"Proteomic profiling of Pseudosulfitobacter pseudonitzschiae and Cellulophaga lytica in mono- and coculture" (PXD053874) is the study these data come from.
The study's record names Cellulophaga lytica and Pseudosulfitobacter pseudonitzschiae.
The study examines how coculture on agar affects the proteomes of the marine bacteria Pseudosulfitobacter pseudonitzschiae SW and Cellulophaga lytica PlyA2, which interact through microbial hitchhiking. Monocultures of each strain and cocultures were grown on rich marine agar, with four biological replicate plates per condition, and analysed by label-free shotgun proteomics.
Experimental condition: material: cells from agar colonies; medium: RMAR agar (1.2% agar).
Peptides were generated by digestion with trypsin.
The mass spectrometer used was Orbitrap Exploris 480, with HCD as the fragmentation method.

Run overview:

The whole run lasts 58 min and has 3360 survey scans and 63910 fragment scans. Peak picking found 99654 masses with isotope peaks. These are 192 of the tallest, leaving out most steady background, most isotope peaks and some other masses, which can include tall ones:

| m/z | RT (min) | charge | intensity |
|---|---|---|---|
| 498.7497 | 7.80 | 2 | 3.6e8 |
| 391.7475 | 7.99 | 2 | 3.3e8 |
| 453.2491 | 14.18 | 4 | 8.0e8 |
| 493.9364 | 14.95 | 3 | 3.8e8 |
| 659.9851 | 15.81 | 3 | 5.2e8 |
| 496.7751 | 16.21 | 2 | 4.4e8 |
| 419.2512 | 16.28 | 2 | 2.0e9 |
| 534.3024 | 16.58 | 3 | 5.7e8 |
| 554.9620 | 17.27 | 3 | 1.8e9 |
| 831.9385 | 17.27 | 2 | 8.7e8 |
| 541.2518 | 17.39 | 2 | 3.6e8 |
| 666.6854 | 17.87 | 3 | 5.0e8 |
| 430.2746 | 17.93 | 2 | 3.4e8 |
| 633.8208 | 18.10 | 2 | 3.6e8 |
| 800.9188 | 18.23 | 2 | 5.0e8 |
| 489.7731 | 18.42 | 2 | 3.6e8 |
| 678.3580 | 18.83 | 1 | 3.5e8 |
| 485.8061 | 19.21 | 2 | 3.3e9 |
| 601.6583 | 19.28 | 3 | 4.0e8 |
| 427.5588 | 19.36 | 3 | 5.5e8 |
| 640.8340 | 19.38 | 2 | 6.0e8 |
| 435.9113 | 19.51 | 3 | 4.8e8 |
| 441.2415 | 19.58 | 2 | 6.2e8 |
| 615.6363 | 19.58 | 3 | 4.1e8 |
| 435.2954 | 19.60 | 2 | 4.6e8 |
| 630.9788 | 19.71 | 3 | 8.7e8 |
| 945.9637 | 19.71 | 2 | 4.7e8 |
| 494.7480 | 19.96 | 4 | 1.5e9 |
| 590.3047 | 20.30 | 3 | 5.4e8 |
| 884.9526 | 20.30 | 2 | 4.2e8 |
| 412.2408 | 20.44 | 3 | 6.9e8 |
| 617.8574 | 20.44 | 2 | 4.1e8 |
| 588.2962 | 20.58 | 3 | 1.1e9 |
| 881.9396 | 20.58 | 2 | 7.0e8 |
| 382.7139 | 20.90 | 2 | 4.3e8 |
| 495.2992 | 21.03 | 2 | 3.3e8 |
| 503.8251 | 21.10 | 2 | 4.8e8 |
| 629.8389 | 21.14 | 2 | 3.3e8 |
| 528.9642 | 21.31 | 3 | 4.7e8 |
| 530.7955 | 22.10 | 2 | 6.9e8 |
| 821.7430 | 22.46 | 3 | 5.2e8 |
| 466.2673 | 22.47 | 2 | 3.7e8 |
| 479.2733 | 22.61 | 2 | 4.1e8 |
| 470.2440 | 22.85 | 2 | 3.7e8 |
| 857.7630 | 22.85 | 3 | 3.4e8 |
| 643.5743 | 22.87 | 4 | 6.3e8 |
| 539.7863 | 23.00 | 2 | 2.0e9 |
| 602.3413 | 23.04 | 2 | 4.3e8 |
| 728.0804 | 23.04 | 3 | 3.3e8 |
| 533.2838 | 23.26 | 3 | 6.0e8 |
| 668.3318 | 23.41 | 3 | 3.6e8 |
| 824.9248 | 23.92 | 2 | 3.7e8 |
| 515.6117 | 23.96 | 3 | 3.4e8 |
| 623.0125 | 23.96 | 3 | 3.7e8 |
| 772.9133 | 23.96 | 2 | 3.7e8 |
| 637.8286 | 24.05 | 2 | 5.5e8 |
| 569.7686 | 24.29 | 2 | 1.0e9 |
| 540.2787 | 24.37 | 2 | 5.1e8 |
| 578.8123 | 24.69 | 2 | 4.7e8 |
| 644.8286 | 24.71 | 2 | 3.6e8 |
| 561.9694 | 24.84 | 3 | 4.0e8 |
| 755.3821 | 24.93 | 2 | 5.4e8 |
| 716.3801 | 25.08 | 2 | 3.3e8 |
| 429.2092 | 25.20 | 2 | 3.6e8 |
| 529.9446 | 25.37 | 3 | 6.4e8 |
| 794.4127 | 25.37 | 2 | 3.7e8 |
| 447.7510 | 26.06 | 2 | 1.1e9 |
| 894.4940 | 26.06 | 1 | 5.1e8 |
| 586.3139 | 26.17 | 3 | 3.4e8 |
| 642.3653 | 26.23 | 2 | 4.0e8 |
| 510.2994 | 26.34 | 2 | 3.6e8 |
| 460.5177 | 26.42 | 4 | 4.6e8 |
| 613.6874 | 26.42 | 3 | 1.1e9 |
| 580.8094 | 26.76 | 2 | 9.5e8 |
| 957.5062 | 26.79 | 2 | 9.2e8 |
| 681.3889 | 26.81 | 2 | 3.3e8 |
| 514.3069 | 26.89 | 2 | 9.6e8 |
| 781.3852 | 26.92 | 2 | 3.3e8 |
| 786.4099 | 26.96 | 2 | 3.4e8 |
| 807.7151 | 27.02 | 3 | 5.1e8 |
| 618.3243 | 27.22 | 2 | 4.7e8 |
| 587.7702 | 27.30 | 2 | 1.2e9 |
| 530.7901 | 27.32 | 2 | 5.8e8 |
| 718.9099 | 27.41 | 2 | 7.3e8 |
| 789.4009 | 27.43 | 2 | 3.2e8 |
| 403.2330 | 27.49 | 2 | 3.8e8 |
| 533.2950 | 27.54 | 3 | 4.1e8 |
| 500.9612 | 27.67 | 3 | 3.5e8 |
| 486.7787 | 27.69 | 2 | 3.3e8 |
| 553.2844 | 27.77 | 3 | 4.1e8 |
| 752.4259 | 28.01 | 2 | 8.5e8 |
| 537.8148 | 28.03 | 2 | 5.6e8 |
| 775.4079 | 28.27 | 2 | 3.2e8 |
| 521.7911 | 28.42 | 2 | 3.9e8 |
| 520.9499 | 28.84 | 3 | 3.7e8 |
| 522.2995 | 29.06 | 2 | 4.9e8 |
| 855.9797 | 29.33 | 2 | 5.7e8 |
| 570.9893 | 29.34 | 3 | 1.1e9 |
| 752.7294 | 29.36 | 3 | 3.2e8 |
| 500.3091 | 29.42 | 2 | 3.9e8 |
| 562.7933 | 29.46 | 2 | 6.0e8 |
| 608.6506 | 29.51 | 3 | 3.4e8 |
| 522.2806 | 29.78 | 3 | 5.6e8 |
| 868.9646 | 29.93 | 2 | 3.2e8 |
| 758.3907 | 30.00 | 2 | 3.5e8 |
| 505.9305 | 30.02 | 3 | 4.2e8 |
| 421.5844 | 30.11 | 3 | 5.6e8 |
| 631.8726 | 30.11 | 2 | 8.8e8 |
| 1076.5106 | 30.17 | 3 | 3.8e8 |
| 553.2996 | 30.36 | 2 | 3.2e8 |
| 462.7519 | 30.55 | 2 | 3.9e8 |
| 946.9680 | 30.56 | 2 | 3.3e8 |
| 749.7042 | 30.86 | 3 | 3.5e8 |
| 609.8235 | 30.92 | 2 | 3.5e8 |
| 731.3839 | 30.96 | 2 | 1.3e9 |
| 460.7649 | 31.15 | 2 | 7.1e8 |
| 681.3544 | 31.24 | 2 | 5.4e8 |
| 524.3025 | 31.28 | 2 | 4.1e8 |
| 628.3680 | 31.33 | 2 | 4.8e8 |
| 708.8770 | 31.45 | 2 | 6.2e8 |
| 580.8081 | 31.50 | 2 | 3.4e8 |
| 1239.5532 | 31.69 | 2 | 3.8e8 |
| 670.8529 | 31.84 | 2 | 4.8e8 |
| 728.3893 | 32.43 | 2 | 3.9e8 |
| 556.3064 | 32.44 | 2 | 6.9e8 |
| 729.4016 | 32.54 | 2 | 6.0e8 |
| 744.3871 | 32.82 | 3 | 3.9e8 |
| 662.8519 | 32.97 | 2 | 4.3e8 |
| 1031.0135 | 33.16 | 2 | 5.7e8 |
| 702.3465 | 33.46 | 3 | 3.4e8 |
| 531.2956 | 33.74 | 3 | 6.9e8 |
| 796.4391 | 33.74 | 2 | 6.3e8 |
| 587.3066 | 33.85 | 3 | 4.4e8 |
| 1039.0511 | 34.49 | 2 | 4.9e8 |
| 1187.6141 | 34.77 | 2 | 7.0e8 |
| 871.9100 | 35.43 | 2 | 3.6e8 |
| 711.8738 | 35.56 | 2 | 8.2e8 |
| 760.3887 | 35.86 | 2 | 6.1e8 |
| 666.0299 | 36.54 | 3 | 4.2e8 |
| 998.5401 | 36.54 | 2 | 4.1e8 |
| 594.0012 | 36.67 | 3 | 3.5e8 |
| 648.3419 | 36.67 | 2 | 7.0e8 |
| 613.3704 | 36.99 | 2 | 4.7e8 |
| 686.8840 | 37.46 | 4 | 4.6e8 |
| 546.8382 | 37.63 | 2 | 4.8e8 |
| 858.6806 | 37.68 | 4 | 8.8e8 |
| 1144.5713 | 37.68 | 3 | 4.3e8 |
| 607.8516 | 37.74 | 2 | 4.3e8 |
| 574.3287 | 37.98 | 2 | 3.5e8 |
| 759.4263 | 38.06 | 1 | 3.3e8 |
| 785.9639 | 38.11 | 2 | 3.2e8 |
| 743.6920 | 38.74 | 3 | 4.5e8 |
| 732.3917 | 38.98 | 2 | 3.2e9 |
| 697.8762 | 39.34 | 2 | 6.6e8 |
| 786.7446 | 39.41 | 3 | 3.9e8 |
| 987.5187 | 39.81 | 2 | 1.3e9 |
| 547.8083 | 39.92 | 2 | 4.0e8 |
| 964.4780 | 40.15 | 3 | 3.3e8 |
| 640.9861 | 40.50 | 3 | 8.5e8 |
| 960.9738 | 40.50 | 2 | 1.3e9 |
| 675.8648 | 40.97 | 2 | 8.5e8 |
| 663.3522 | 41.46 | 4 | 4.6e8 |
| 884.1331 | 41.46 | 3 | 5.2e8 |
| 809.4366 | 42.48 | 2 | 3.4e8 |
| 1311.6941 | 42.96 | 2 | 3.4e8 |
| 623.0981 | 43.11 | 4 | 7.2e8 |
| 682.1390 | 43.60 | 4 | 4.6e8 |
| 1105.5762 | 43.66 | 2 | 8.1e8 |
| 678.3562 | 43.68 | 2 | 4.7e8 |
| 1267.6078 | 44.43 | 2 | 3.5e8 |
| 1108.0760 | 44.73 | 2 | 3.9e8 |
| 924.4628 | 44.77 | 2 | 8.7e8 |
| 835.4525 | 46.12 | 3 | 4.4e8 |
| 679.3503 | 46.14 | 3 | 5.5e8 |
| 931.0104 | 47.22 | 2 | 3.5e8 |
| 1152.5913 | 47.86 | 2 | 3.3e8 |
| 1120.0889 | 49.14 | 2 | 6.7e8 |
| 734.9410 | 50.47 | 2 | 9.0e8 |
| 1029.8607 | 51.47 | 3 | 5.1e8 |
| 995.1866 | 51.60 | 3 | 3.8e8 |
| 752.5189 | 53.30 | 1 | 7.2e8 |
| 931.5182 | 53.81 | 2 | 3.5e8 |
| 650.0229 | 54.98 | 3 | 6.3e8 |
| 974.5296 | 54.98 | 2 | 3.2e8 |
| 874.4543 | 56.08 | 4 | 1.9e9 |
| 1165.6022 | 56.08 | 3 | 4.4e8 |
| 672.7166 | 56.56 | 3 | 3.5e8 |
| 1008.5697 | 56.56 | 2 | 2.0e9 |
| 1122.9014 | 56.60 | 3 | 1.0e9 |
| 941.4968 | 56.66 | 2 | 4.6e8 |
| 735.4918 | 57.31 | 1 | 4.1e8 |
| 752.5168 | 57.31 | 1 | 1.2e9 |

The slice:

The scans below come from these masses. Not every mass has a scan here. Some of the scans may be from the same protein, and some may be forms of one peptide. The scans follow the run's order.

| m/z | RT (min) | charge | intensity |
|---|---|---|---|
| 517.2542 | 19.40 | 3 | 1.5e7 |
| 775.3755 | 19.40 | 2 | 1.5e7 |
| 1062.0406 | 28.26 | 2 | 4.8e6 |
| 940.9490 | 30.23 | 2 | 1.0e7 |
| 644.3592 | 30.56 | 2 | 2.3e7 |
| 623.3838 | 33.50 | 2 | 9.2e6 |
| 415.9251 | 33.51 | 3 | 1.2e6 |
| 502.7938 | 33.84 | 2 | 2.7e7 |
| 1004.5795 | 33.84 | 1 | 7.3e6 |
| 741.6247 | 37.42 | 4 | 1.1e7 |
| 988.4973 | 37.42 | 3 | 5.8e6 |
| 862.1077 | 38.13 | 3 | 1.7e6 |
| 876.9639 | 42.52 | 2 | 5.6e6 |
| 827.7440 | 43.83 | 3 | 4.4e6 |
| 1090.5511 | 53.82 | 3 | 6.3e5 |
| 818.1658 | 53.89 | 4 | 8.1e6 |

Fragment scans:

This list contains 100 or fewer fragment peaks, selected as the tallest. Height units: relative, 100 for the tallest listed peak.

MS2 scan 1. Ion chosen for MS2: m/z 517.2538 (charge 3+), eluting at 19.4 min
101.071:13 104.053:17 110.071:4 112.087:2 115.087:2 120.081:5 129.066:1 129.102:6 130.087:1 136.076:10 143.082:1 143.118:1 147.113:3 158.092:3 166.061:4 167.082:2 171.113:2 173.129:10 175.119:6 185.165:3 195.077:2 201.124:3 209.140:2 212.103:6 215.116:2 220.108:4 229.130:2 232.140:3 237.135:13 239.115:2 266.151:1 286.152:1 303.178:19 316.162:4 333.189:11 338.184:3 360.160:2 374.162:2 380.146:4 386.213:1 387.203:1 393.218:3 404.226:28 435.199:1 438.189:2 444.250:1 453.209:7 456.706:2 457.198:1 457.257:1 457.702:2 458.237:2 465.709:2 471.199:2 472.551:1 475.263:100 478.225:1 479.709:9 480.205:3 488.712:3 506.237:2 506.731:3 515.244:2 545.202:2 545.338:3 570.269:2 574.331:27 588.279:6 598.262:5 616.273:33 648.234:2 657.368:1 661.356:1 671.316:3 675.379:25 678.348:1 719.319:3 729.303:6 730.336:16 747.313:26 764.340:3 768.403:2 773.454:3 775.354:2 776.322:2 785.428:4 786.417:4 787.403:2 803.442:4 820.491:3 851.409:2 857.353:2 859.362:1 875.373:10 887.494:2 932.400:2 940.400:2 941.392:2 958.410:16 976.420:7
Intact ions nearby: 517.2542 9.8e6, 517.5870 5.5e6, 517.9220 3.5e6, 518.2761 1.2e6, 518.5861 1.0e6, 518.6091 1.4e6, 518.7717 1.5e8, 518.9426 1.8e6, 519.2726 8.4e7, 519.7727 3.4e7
Proposed peptide: VHTDYMQTVAATGR (0.99)
From: DNA polymerase I (polA, F0RC33)
Marked peaks: y5 475.263, b5 616.273, y4 404.226, y6 574.331, b6 747.313, y7 675.379, imm(M) 104.053, b8-H2O 958.410, imm(Q) 101.071, b2 237.135, y3 333.189, imm(Y) 136.076, int TV-CO 173.129, b7 875.373, b8-H2O++ 479.709, b8 976.420, b4 453.209, y1 175.119, b6-H2O 729.303, a5 588.279, b5-H2O 598.262, imm(H) 110.071, y3-NH3 316.162, y8 803.442, int TDY 380.146, y8-NH3 786.417, y8-H2O 785.428, a6 719.319, b8-NH3++ 480.205, y2 232.140, y8-H2O++ 393.218, y1-NH3 158.092, b3 338.184, b8++ 488.712, int TV 201.124, y2-NH3 215.116, int VA 171.113, y5-H2O++ 229.130, int AA-CO 115.087, b7++ 438.189, int HT 239.115, y5-NH3 458.237, a2 209.140, b6++ 374.162, imm(R-NH3) 112.087, y4-NH3 387.203, y4-H2O 386.213, b4-H2O 435.199, int VA-CO 143.118, y5-H2O 457.257, y7-H2O 657.368, int AA 143.082

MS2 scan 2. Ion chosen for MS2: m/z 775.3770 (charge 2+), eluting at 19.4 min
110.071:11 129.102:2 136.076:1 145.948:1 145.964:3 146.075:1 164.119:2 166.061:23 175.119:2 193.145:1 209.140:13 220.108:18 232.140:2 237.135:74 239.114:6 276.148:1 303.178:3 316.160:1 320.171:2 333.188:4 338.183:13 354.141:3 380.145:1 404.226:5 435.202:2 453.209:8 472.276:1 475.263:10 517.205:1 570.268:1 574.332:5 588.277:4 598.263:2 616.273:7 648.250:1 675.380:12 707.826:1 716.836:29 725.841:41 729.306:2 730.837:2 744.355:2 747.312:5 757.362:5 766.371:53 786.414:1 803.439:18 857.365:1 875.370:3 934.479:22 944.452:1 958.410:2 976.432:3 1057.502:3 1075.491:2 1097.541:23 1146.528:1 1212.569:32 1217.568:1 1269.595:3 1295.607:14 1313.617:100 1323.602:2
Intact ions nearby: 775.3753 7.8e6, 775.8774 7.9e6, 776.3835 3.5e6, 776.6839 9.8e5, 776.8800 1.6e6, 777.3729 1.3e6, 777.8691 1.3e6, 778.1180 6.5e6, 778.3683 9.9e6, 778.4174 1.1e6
The same neutral mass as scan 1, in a different charge state and at about the same time. The peaks in common include scan 1's y1, y2, y3, y4, y5, y6, y7 and y8.
Proposed peptide: VHTDYMQTVAATGR (0.99)
From: DNA polymerase I (polA, F0RC33)
Marked peaks: y12 1313.617, b2 237.135, precursor-H2O++ 766.371, y13++ 725.841, y11 1212.569, y13-H2O++ 716.836, y10 1097.541, y9 934.479, y8 803.439, y12-H2O 1295.607, b3 338.183, a2 209.140, y7 675.380, imm(H) 110.071, y5 475.263, b4 453.209, b5 616.273, int HT 239.114, y6 574.332, y4 404.226, b6 747.312, a5 588.277, y3 333.188, b7 875.370, int HTD 354.141, b8-H2O 958.410, y1 175.119, b6-H2O 729.306, y2 232.140, b3-H2O 320.171, b5-H2O 598.263, b4-H2O 435.202, b9 1075.491, int HTDY 517.205, imm(Y) 136.076, b11 1217.568, y8-NH3 786.414, b10 1146.528, b7-H2O 857.365, y3-NH3 316.160, int TDY 380.145

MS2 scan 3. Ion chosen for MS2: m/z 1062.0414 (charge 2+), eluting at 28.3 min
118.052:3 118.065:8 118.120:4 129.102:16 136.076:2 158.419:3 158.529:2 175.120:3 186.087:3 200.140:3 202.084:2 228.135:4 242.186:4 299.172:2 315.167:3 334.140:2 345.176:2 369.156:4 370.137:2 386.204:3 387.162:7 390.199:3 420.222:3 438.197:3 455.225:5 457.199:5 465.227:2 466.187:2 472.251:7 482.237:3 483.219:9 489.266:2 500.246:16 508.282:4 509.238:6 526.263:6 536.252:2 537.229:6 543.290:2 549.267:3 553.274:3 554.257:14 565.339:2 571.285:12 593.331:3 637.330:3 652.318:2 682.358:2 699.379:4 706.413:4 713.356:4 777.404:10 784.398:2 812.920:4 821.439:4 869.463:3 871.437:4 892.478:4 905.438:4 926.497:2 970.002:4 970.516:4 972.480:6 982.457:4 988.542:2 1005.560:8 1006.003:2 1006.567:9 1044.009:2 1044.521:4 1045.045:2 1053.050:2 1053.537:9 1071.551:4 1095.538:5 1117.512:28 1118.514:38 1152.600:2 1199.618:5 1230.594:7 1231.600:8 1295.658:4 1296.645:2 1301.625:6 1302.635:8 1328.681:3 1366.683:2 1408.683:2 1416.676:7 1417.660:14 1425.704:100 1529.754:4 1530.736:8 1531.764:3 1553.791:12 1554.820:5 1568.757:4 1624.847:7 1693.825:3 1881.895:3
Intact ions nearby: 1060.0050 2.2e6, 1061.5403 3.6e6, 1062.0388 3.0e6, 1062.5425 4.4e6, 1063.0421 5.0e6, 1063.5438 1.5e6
Proposed peptide: LKSTYIDALPDQVEESTGR isolated at M+1 (0.99)
From: DNA polymerase I (polA, F0RC33)
Marked peaks: y10 isotope 1118.514, y10 1117.512, b9 isotope 1006.567, y12 isotope 1302.635, y11 isotope 1231.600, b9 1005.560, y11 1230.594, y13 1416.676, y12 1301.625, b11-H2O 1199.618, b6 706.413, b7 821.439, b2 242.186, y8 905.438, b8 892.478, y14 1529.754, b5 593.331, y4 420.222, y1 175.120, b12-NH3 1328.681, y5 549.267, imm(Y) 136.076, b10-NH3++ 543.290, b9-NH3 988.542

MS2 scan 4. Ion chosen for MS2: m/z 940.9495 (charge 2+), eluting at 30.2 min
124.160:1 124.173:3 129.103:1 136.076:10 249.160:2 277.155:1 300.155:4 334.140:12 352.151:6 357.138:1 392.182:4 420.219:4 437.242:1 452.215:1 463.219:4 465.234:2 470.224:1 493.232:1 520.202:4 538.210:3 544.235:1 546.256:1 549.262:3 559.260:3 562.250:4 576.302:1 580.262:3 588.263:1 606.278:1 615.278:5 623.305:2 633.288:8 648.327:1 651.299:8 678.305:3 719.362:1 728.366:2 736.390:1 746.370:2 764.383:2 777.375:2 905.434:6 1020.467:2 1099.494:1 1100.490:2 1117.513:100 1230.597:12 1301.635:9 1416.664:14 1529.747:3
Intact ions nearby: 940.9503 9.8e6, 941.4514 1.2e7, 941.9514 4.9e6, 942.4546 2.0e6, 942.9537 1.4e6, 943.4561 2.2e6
Proposed peptide: STYIDALPDQVEESTGR (0.99)
From: DNA polymerase I (polA, F0RC33)
Marked peaks: y10 1117.513, y13 1416.664, b3-H2O 334.140, y11 1230.597, imm(Y) 136.076, y12 1301.635, b6-H2O 633.288, b6 651.299, y8 905.434, b3 352.151, int YID 392.182, int YIDA 463.219, b5-H2O 562.250, int IDA 300.155, y4 420.219, y6 678.305, y10++ 559.260, b5 580.262, y14 1529.747, y5 549.262, y9 1020.467, b4 465.234, b7 764.383, int YI-CO 249.160, y7 777.375, b7-H2O 746.370, a6 623.305, y10-NH3 1100.490, y10-H2O 1099.494, a4 437.242, int YI 277.155, a7 736.390, int TYID 493.232

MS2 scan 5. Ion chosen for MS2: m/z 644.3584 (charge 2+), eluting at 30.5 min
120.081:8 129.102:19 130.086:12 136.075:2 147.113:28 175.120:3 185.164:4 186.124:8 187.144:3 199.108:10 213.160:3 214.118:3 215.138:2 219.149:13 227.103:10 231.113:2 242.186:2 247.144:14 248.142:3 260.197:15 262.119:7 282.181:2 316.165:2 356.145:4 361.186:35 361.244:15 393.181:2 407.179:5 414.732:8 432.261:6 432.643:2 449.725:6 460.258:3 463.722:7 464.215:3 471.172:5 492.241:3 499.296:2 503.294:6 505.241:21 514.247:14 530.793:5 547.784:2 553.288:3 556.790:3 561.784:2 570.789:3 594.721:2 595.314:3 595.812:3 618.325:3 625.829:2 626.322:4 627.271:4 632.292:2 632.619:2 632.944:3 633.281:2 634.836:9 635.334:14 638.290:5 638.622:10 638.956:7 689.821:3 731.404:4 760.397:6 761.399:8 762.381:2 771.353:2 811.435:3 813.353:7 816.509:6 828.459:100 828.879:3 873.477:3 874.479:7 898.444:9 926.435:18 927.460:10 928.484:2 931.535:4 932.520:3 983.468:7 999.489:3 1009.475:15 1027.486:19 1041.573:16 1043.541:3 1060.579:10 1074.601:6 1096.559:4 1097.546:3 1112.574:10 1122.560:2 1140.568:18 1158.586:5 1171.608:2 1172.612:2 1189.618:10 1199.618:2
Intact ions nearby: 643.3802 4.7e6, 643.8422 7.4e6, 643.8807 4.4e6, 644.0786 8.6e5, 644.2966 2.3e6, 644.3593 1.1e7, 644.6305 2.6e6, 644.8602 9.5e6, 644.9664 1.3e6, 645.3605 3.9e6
Proposed peptide: VFNVPLDQVTR (0.99)
From: DNA polymerase I (polA, F0RC33)
Marked peaks: y7 828.459, b3 361.186, y9 1041.573, b2 247.144, a2 219.149, y7++ 414.732, imm(F) 120.081, y4 503.294, a4 432.261, y6 731.404, b10-NH3 1096.559, y5 618.325, b4 460.258, y1 175.120, y7-NH3 811.435, y10-NH3 isotope 1172.612, y10-NH3 1171.608

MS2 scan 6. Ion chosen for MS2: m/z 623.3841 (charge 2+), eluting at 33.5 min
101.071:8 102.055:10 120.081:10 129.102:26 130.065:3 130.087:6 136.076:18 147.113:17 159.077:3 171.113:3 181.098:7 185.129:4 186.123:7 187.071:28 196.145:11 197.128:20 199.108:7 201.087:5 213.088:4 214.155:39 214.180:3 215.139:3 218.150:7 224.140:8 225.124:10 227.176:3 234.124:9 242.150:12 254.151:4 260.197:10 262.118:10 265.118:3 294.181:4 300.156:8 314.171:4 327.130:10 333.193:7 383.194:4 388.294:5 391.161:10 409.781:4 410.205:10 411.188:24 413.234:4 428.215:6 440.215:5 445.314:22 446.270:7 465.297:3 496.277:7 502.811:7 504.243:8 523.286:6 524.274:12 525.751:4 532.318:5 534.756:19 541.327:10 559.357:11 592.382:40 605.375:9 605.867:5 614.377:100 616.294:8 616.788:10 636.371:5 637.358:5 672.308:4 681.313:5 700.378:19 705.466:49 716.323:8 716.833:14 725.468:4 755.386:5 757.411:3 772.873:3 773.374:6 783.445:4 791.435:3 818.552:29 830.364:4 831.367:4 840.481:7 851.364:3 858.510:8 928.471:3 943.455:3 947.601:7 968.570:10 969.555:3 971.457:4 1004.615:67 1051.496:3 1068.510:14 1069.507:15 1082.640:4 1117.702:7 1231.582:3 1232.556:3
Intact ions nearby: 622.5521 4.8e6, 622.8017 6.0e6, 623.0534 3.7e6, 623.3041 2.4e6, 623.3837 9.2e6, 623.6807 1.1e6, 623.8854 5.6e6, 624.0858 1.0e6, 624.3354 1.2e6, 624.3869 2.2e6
Proposed peptide: QLGEILFGKLK (0.99)
From: DNA polymerase I (polA, F0RC33)
Marked peaks: precursor-H2O++ 614.377, y9 1004.615, y6 705.466, y5 592.382, a2 214.155, y7 818.552, int GE 187.071, y1-H2O 129.102, b4-NH3 411.188, y4 445.314, y1 147.113, b2 242.150, b5-NH3 524.274, y10++ 559.357, b2-NH3 225.124, imm(E) 102.055, y2 260.197, b10-H2O++ 541.327, imm(F) 120.081, b4-H2O 410.205, int LGE 300.156, a1 101.071, b2-H2O 224.140, int GK 186.123, int FGK 333.193, y10 1117.702, y8 947.601, y9++ 502.811, y1-NH3 130.087, b4 428.215, b5-H2O 523.286, y3 388.294, b6-H2O 636.371, b6-NH3 637.358, y7++ 409.781, b7-H2O 783.445, int IL 227.176, int GE-CO 159.077, int LG 171.113, y8-H2O++ 465.297

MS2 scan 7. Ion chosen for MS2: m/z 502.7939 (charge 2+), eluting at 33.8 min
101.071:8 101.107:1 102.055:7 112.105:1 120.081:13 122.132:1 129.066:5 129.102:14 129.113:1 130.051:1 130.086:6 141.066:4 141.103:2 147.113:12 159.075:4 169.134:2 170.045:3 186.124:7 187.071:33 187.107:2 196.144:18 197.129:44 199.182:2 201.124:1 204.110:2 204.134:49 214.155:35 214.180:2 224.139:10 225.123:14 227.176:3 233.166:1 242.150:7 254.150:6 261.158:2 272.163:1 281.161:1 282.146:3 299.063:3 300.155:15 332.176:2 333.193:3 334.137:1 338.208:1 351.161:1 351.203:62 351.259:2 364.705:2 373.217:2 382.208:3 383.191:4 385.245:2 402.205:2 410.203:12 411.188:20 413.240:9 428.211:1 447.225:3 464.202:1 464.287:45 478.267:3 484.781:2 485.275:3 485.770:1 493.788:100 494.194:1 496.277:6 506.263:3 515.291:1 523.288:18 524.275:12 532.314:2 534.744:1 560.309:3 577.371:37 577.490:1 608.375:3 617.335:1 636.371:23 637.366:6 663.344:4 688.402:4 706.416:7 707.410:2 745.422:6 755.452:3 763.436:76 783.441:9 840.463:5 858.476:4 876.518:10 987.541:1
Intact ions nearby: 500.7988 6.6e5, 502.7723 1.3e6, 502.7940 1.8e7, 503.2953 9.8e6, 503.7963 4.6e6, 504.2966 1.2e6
Compared with scan 6, the neutral mass is about 241.18 Da lighter. The peaks in common include scan 6's b2, b4 and y1. Shifted by that mass: that scan's y4 to 204.134 (y2 here), y5 to 351.203 (y3 here), y6 to 464.287 (y4 here), y7 to 577.371 (y5 here), y8 to 706.416 (y6 here).
Proposed peptide: QLGEILFGK (0.99)
From: DNA polymerase I (polA, F0RC33)
Marked peaks: precursor-H2O++ 493.788, y7 763.436, y3 351.203, y2 204.134, y4 464.287, y5 577.371, a2 214.155, int GE 187.071, b6-H2O 636.371, b4-NH3 411.188, b5-H2O 523.288, int LGE 300.155, b2-NH3 225.123, y1-H2O 129.102, imm(F) 120.081, b4-H2O 410.203, y1 147.113, b5-NH3 524.275, y8 876.518, b2-H2O 224.139, b7-H2O 783.441, int LGEI 413.240, a1 101.071, y2-H2O 186.124, y6 706.416, imm(E) 102.055, b2 242.150, y1-NH3 130.086, y7-H2O 745.422, b8-H2O 840.463, int GE-CO 159.075, y6-H2O 688.402, b8 858.476, b3-NH3 282.146, y3-H2O 333.193, int IL 227.176, int LF 261.158, y2-NH3 187.107, y7-H2O++ 373.217, int IL-CO 199.182, int LF-CO 233.166, imm(K) 101.107, b4 428.211, b3-H2O 281.161

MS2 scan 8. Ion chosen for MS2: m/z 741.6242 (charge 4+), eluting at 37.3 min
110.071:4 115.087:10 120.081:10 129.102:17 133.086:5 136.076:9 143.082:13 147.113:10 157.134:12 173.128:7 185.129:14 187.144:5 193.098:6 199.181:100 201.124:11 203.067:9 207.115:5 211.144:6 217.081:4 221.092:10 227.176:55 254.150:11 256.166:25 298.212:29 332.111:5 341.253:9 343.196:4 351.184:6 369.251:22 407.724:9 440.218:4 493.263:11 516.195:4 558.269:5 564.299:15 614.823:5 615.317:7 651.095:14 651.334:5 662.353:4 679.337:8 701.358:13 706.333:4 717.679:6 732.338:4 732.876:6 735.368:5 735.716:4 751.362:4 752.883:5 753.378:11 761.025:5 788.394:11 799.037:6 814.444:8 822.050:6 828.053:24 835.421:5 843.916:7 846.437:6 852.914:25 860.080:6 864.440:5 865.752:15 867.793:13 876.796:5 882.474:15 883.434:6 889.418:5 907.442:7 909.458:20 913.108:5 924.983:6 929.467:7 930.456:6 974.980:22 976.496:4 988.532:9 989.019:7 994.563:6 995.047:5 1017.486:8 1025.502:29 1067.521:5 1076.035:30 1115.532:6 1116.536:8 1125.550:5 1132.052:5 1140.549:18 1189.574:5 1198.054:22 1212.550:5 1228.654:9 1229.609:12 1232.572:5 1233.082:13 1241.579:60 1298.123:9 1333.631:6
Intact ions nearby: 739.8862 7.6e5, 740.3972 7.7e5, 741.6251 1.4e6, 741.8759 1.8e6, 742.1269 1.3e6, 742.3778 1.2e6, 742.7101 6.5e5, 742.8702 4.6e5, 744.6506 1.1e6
Proposed peptide: IIAALSDETTMIEAFKNGEDIHASTASK (0.99)
From: DNA polymerase I (polA, F0RC33)
Marked peaks: a2 199.181, y23++ 1241.579, b2 227.176, y20++ 1076.035, y19++ 1025.502, b3 298.212, int IAA 256.166, y16++ 852.914, y23+++ 828.053, y18++ 974.980, y22++ 1198.054, b4 369.251, y17++ 909.458, y21++ 1140.549, y1-H2O 129.102, y24+++ 865.752, y6 564.299, int IA 185.129, y7 701.358, y23-NH3++ 1233.082, int AA 143.082, int IA-CO 157.134, y15++ 788.394, int LS 201.124, y5 493.263, y1 147.113, int AA-CO 115.087, imm(F) 120.081, a4 341.253, int SD 203.067, y8++ 407.724, y24++ 1298.123, y8 814.444, y13++ 679.337, y11 isotope 1116.536, y9 929.467, y16-H2O++ 843.916, int LS-CO 173.128, y22+++ 799.037, y25++ 1333.631, y11 1115.532, y7++ 351.184, y20+++ 717.679, b17++ 924.983, y23-H2O++ 1232.572, y20-NH3++ 1067.521, b21++ 1132.052, y14++ 752.883, y11++ 558.269, y26+++ 913.108, int SDE 332.111, y25+++ 889.418, y12-NH3 1212.550, imm(H) 110.071, int AALS 343.196

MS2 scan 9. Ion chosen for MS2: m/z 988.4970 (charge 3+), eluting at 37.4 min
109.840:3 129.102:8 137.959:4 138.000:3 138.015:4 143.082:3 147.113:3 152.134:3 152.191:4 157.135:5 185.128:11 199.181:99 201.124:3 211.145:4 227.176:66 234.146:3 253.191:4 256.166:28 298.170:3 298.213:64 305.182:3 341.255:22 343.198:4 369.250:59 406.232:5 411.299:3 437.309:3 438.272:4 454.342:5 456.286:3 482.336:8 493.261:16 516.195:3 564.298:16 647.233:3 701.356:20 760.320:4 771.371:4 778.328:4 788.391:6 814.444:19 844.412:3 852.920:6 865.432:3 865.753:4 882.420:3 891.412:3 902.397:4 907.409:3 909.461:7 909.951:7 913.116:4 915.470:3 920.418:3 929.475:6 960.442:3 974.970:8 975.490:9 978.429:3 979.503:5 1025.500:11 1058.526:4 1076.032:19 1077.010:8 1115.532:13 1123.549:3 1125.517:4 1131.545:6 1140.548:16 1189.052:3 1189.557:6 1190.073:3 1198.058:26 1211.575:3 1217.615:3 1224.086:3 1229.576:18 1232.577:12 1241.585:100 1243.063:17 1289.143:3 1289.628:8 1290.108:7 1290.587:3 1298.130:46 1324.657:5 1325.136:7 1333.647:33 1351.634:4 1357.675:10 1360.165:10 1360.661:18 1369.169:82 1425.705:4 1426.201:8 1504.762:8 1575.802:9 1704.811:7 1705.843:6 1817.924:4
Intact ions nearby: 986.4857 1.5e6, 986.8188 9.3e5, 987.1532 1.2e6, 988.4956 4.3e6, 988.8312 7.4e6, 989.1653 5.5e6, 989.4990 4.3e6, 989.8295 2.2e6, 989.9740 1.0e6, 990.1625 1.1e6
Same neutral mass as scan 8, at another charge and at about the same time. Recurring here: that scan's y18++, y19++, y20++, y21++, y22++, y23++, y24++ and y25++.
Proposed peptide: IIAALSDETTMIEAFKNGEDIHASTASK (0.99)
From: DNA polymerase I (polA, F0RC33)
Marked peaks: y23++ 1241.585, a2 199.181, y26++ 1369.169, b2 227.176, b3 298.213, b4 369.250, y24++ 1298.130, y25++ 1333.647, int IAA 256.166, y22++ 1198.058, a4 341.255, y7 701.356, y20++ 1076.032, y8 814.444, y26-NH3++ 1360.661, y12 1229.576, y5 493.261, y6 564.298, y21++ 1140.548, y11 1115.532, y23-H2O++ 1232.577, y19++ 1025.500, int IA 185.128, y13 1357.675, y26-H2O++ 1360.165, y15 1575.802, y24-NH3++ 1289.628, y14 1504.762, y27++ isotope 1426.201, y1-H2O 129.102, y18++ 974.970, b5 482.336, y16 1704.811, y17++ 909.461, y25-NH3++ 1325.136, y9 929.475, y15++ 788.391, y21-H2O++ 1131.545, y16++ 852.920, y22-NH3++ 1189.557, a5 454.342, int IA-CO 157.135, y4 406.232, int AALS 343.198, y17 1817.924, y10 1058.526, y27++ 1425.705, y1 147.113, int AA 143.082, int LS 201.124, y3 305.182, y2 234.146, b21-NH3++ 1123.549, y12-H2O 1211.575, y16-NH3++ 844.412, y22-H2O++ 1189.052

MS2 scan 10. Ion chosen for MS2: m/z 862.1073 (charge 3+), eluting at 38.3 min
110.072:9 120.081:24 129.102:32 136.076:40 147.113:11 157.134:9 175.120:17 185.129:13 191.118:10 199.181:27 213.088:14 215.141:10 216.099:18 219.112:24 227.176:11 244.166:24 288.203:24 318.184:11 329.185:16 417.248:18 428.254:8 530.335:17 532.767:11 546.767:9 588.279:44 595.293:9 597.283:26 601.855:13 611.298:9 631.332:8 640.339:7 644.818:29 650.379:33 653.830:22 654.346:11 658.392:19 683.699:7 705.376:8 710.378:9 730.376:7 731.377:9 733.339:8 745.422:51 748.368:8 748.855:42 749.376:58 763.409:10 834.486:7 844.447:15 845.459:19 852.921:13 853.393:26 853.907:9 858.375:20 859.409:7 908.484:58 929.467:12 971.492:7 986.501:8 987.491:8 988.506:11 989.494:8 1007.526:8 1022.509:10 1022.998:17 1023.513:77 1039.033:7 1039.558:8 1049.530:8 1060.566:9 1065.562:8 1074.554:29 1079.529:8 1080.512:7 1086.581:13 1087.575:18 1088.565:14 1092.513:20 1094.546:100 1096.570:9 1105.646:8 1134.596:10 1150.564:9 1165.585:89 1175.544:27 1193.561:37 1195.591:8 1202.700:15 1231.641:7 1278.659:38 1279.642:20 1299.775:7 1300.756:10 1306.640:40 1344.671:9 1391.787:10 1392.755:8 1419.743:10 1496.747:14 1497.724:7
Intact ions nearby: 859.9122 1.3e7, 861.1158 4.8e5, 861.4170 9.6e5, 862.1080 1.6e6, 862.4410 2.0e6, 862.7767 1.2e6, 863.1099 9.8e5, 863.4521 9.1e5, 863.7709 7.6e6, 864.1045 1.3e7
Proposed peptide: AFVPRDENYTLLAADYSQIELR (0.99)
From: DNA polymerase I (polA, F0RC33)
Marked peaks: y9 1094.546, y10 1165.585, y8 1023.513, y7 908.484, y6 745.422, b10-H2O++ 588.279, imm(Y) 136.076, b11 1306.640, y11 1278.659, b10 1193.561, b11-H2O++ 644.818, b10-H2O 1175.544, int LL-CO 199.181, b10++ 597.283, b2 219.112, y2 288.203, imm(F) 120.081, b11++ 653.830, b9 1092.513, y5 658.392, y3 417.248, int SQ 216.099, y1 175.120, y4 530.335, int SQI 329.185, int LA 185.129, b3 318.184, int LL 227.176, a2 191.118, int TL 215.141, b12 1419.743, b12++ 710.378, int LA-CO 157.134, b9++ 546.767, y11-NH3++ 631.332

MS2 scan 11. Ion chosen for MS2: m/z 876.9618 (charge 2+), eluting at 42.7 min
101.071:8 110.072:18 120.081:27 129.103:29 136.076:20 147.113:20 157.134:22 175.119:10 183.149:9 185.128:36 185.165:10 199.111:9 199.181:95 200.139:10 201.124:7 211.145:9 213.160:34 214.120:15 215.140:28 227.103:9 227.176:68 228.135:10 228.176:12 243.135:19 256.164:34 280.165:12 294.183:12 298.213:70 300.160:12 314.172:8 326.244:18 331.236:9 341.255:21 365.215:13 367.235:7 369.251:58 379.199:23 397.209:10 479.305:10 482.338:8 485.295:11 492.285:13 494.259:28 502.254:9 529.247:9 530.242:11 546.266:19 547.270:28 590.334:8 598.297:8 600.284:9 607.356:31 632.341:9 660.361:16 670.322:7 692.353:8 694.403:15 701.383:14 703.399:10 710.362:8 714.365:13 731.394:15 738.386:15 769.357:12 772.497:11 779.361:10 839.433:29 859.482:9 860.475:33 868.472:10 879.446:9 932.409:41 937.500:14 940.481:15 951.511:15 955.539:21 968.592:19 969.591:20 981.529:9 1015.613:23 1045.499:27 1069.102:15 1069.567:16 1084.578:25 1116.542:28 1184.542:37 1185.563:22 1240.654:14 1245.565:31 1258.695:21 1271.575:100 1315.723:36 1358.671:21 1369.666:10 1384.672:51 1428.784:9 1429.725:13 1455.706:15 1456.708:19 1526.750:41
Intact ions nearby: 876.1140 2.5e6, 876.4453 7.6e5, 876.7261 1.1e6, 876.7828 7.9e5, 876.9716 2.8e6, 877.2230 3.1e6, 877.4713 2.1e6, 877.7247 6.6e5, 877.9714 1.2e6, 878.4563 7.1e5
Against scan 8, the neutral mass is about 1210.56 Da lighter. Shared peaks include scan 8's b2, b3, b4 and y1.
Proposed peptide: IIAALSDETTMIEAFK (0.99)
From: DNA polymerase I (polA, F0RC33)
Marked peaks: y11 1271.575, a2 199.181, b3 298.213, b2 227.176, b4 369.251, y12 1384.672, y14 1526.750, y10 1184.542, int IAA 256.164, y5 607.356, y1-H2O 129.103, y7 839.433, y4 494.259, imm(F) 120.081, a4 341.255, y1 147.113, y13 isotope 1456.708, y8 940.481, y6 738.386, y13 1455.706, y3 365.215, y2 294.183, b5 482.338, int IEA 314.172
Probably mixed in: LVILGGGESGVGTALLGIK, charge 2, m/z 877.52; its peaks: b2 213.160, b3 326.244, y8 772.497, y11 1015.613, y14 1258.695, y15 1315.723

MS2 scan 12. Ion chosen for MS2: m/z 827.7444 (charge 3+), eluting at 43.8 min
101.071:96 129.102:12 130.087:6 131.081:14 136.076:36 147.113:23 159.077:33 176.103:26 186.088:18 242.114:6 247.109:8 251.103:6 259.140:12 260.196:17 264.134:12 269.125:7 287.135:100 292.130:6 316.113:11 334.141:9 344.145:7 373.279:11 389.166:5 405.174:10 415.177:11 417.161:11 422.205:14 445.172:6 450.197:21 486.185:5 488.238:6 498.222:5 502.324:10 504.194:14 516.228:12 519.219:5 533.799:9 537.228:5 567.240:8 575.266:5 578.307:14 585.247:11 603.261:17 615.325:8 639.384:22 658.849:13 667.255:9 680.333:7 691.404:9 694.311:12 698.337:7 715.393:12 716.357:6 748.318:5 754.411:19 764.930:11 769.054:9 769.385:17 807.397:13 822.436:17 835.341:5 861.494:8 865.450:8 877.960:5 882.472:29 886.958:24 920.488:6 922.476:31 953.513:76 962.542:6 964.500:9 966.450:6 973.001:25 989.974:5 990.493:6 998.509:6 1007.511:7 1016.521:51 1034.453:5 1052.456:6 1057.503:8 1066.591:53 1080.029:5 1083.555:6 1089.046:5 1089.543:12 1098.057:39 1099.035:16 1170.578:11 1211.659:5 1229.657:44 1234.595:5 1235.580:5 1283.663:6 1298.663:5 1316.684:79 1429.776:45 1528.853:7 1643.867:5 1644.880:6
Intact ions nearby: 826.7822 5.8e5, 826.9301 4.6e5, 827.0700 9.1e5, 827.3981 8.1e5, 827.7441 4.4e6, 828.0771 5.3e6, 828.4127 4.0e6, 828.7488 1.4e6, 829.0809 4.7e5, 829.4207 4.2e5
Proposed peptide: TGQYSTAEDVLSYLAQDHEIIK (0.99)
From: DNA polymerase I (polA, F0RC33)
Marked peaks: b3 287.135, imm(Q) 101.071, y11 1316.684, y8 953.513, y9 1066.591, y18++ 1016.521, y12 1429.776, y10 1229.657, y19++ 1098.057, imm(Y) 136.076, b2 159.077, y16++ 922.476, y7 882.472, y17++ 973.001, y15++ 886.958, y1 147.113, y5 639.384, b4 450.197, y6 754.411, int GQ 186.088, y2 260.196, y14++ 822.436, a4 422.205, a2 131.081, y11++ 658.849, a3 259.140, y12++ 715.393, y1-H2O 129.102, int QY-CO 264.134, y19-NH3++ 1089.543, int AED 316.113, int TAED 417.161, y13++ 764.930, y3 373.279, y4 502.324, y9++ 533.799, y7-NH3 865.450, y10++ 615.325, y13 1528.853, b3-H2O 269.125, y18-H2O++ 1007.511, int EDV 344.145, b10 1052.456, y14 isotope 1644.880, y1-NH3 130.087, int QY 292.130, int YS 251.103, b5-H2O 519.219, y11-H2O 1298.663, b10-H2O 1034.453, b5 537.228, y14 1643.867, y19-H2O++ 1089.046, int STAE 389.166, y10-H2O 1211.659, y15-H2O++ 877.960

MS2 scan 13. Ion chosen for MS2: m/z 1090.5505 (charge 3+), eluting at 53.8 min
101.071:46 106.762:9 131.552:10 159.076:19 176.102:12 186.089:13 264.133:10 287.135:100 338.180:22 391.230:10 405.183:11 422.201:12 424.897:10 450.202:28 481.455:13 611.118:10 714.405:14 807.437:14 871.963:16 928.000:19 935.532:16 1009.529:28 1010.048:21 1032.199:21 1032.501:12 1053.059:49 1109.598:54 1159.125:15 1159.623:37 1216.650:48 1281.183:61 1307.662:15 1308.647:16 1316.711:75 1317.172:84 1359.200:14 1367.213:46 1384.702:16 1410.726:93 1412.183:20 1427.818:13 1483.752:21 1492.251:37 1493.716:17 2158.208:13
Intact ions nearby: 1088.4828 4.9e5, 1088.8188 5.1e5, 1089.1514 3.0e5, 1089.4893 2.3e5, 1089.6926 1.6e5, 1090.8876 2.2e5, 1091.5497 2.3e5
Against scan 12, the neutral mass is about 788.42 Da heavier. Recurring here: scan 12's b2, b3 and b4. Shifted by that mass, divided by the ion's charge: that scan's y1 to 935.532 (y7 here), y5 to 1427.818 (y11 here), y9++ to 928.000 (y15++ here), y10++ to 1009.529 (y16++ here), y11++ to 1053.059 (y17++ here).
Proposed peptide: TGQYSTAEDVLSYLAQDHEIIKNILEYR (0.99)
From: DNA polymerase I (polA, F0RC33)
Marked peaks: b3 287.135, y24++ 1410.726, y22++ 1316.711, y21++ 1281.183, y18++ 1109.598, y17++ 1053.059, y20++ 1216.650, imm(Q) 101.071, y23++ 1367.213, y19++ isotope 1159.623, y25++ 1492.251, y16++ 1009.529, b4 450.202, y2 338.180, y25-NH3++ 1483.752, y15++ 928.000, b2 159.076, y7 935.532, y19++ 1159.125, y22-H2O++ 1307.662, y6 807.437, y11++ 714.405, int GQ 186.089, y11 1427.818, a4 422.201

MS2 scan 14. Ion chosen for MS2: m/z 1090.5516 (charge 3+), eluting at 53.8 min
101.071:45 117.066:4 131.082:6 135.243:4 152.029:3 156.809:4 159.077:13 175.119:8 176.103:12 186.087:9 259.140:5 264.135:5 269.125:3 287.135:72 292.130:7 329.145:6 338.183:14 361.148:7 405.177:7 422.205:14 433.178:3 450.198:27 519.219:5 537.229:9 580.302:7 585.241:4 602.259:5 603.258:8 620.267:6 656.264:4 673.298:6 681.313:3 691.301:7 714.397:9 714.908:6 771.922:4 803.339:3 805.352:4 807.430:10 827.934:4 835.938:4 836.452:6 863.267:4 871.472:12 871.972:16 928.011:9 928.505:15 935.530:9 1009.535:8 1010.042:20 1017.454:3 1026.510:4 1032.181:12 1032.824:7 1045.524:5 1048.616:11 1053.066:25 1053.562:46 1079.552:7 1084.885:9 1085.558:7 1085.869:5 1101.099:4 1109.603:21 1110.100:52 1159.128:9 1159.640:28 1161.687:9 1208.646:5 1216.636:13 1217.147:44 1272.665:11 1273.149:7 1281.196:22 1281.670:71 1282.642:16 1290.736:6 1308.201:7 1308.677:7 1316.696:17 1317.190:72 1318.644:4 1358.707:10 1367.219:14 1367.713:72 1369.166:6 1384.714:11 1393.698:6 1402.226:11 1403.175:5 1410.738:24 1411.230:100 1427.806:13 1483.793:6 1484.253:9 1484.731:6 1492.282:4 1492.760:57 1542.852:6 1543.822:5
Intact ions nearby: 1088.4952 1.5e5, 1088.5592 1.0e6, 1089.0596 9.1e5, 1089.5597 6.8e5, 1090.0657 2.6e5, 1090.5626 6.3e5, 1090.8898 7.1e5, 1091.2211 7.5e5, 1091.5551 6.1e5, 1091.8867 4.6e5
Same precursor as scan 13 and at about the same time. Recurring here: that scan's y17++, y18++, y19++, y20++, y22++, y23++, y24++ and y25++.
Proposed peptide: TGQYSTAEDVLSYLAQDHEIIKNILEYR (0.99)
From: DNA polymerase I (polA, F0RC33)
Marked peaks: b3 287.135, y18++ isotope 1110.100, y17++ isotope 1053.562, imm(Q) 101.071, b4 450.198, y17++ 1053.066, y24++ 1410.738, y18++ 1109.603, y22++ 1316.696, y14++ isotope 871.972, y15++ isotope 928.505, a4 422.205, y2 338.183, y23++ 1367.219, y11 1427.806, y20++ 1216.636, b2 159.077, y14++ 871.472, b25++ 1402.226, y8 1048.616, y21-NH3++ 1272.665, y6 807.430, y23-NH3++ 1358.707, y15++ 928.011, y11++ 714.397, y19++ 1159.128, precursor-NH3+++ 1084.885, y7 935.530, y9 1161.687, b5 537.229, y16++ 1009.535, y1 175.119, y4 580.302, b7-H2O 691.301, b6-H2O 620.267, b25-NH3++ 1393.698, y10 1290.736, y12 1542.852, a2 131.082, a3 259.140, b5-H2O 519.219, y25++ 1492.282, y18-NH3++ 1101.099, y13++ 835.938, y12++ 771.922, b3-H2O 269.125, b4-NH3 433.178

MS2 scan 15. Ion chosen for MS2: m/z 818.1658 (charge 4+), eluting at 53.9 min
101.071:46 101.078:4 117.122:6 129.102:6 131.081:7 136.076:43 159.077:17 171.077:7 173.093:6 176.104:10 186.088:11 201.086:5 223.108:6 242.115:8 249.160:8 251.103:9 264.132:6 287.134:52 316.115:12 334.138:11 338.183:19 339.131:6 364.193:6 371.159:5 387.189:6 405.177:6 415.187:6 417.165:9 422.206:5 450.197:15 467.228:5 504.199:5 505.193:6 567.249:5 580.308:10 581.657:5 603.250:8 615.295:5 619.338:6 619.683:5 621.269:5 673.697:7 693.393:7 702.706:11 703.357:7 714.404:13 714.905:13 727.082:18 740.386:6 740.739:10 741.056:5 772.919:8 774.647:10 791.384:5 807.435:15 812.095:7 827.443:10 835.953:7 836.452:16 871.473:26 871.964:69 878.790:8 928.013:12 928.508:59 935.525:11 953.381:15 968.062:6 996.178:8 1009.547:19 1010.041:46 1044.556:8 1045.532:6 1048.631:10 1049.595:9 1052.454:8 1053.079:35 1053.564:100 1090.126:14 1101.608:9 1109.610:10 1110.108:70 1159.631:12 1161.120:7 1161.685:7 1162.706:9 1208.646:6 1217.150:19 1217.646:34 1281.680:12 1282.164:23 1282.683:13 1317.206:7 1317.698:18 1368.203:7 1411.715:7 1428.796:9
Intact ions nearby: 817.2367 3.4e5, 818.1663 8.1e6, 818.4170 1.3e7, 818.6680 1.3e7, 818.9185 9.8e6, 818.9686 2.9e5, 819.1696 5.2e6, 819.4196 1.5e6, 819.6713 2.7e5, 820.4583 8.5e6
Same neutral mass as scan 14, at another charge and at about the same time. Shared peaks include scan 14's y8, y9, y11++, y13++, y14++, y15++, y16++ and y18++.
Proposed peptide: TGQYSTAEDVLSYLAQDHEIIKNILEYR (0.99)
From: DNA polymerase I (polA, F0RC33)
Marked peaks: b3 287.134, y16++ isotope 1010.041, imm(Q) 101.071, imm(Y) 136.076, y14++ 871.473, y16++ 1009.547, y2 338.183, b2 159.077, b9 953.381, b4 450.197, y6 807.435, y11++ isotope 714.905, y11++ 714.404, int AED 316.115, y15++ 928.013, y7 935.525, y4 580.308, y13-NH3++ 827.443, y8 1048.631, y18++ 1109.610, int TAED 417.165, y17-NH3++ 1044.556, b10 1052.454, a2 131.081, y9 1161.685, y5 693.393, y13++ 835.953, a4 422.206, y3 467.228

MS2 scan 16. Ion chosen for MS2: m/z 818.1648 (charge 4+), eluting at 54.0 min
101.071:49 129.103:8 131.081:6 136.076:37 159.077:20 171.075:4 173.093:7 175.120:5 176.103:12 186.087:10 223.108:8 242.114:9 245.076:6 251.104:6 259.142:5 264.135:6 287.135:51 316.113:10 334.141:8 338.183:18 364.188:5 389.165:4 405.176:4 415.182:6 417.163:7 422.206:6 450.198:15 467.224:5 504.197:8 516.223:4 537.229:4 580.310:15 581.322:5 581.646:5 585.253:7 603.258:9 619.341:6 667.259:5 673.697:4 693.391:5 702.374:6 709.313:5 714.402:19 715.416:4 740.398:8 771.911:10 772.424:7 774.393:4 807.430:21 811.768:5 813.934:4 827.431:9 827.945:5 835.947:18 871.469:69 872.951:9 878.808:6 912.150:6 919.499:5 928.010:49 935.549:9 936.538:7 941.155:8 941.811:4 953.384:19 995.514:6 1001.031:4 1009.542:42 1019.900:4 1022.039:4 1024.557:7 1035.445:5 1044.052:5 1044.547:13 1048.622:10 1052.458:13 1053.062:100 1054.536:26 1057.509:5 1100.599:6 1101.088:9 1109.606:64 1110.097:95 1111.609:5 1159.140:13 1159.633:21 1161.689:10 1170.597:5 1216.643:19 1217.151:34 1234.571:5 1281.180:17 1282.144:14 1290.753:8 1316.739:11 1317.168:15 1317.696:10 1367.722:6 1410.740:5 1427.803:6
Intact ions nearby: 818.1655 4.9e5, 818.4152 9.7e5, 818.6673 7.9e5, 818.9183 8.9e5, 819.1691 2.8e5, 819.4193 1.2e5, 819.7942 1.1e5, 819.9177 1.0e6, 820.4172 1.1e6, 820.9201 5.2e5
The same neutral mass as scan 13, at another charge and at about the same time. Recurring here: scan 13's y15++, y16++, y17++, y18++, y19++, y20++, y21++ and y24++.
Proposed peptide: TGQYSTAEDVLSYLAQDHEIIKNILEYR (0.99)
From: DNA polymerase I (polA, F0RC33)
Marked peaks: y17++ 1053.062, y14++ 871.469, y18++ 1109.606, b3 287.135, imm(Q) 101.071, y15++ 928.010, y16++ 1009.542, imm(Y) 136.076, y20++ isotope 1217.151, y6 807.430, y19++ isotope 1159.633, b2 159.077, y20++ 1216.643, b9 953.384, y11++ 714.402, y2 338.183, y13++ 835.947, y21++ 1281.180, b4 450.198, y4 580.310, y17-NH3++ 1044.547, b10 1052.458, y19++ 1159.140, y12++ 771.911, y9 1161.689, int AED 316.113, y8 1048.622, int GQ 186.087, y7 935.549, y13-NH3++ 827.431, y18-NH3++ 1101.088, y10 1290.753, int YS-CO 223.108, int TAED 417.163, int TA 173.093, a4 422.206, y17+++ 702.374, y11 1427.803, int ED 245.076, int YS 251.104, int AEDV 415.182, a2 131.081, y18-H2O++ 1100.599, b12-H2O 1234.571, y3 467.224, b10-NH3 1035.445, a3 259.142, y1 175.120, y15-NH3++ 919.499, y14+++ 581.322, y24++ 1410.740, y17-H2O++ 1044.052, int LSY 364.188, y5 693.391, b7 709.313, y16-NH3++ 1001.031, b5 537.229, int STAE 389.165

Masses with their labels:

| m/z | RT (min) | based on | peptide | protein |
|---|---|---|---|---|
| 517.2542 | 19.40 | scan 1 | VHTDYMQTVAATGR | polA |
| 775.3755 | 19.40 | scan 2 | VHTDYMQTVAATGR | polA |
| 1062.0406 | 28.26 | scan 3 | LKSTYIDALPDQVEESTGR isolated at M+1 | polA |
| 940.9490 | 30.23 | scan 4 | STYIDALPDQVEESTGR | polA |
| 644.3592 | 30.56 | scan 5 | VFNVPLDQVTR | polA |
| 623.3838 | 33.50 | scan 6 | QLGEILFGKLK | polA |
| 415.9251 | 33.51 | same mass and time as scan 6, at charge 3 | QLGEILFGKLK | polA |
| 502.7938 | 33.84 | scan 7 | QLGEILFGK | polA |
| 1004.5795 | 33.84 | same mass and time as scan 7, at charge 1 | QLGEILFGK | polA |
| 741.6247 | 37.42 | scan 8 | IIAALSDETTMIEAFKNGEDIHASTASK | polA |
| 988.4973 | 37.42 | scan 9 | IIAALSDETTMIEAFKNGEDIHASTASK | polA |
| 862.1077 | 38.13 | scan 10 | AFVPRDENYTLLAADYSQIELR | polA |
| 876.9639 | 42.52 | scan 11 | IIAALSDETTMIEAFK | polA |
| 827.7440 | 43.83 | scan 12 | TGQYSTAEDVLSYLAQDHEIIK | polA |
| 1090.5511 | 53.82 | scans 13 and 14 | TGQYSTAEDVLSYLAQDHEIIKNILEYR | polA |
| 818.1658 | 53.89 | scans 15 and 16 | TGQYSTAEDVLSYLAQDHEIIKNILEYR | polA |

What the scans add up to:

- Scans 1, 2, 3, 4, 5, 6, 7, 8, 9, 10, 11, 12, 13, 14, 15 and 16: 11 peptides of DNA polymerase I (polA, F0RC33). These scans cover residues 601-611, 621-648, 653-685 and 709-769 of its 946 residues.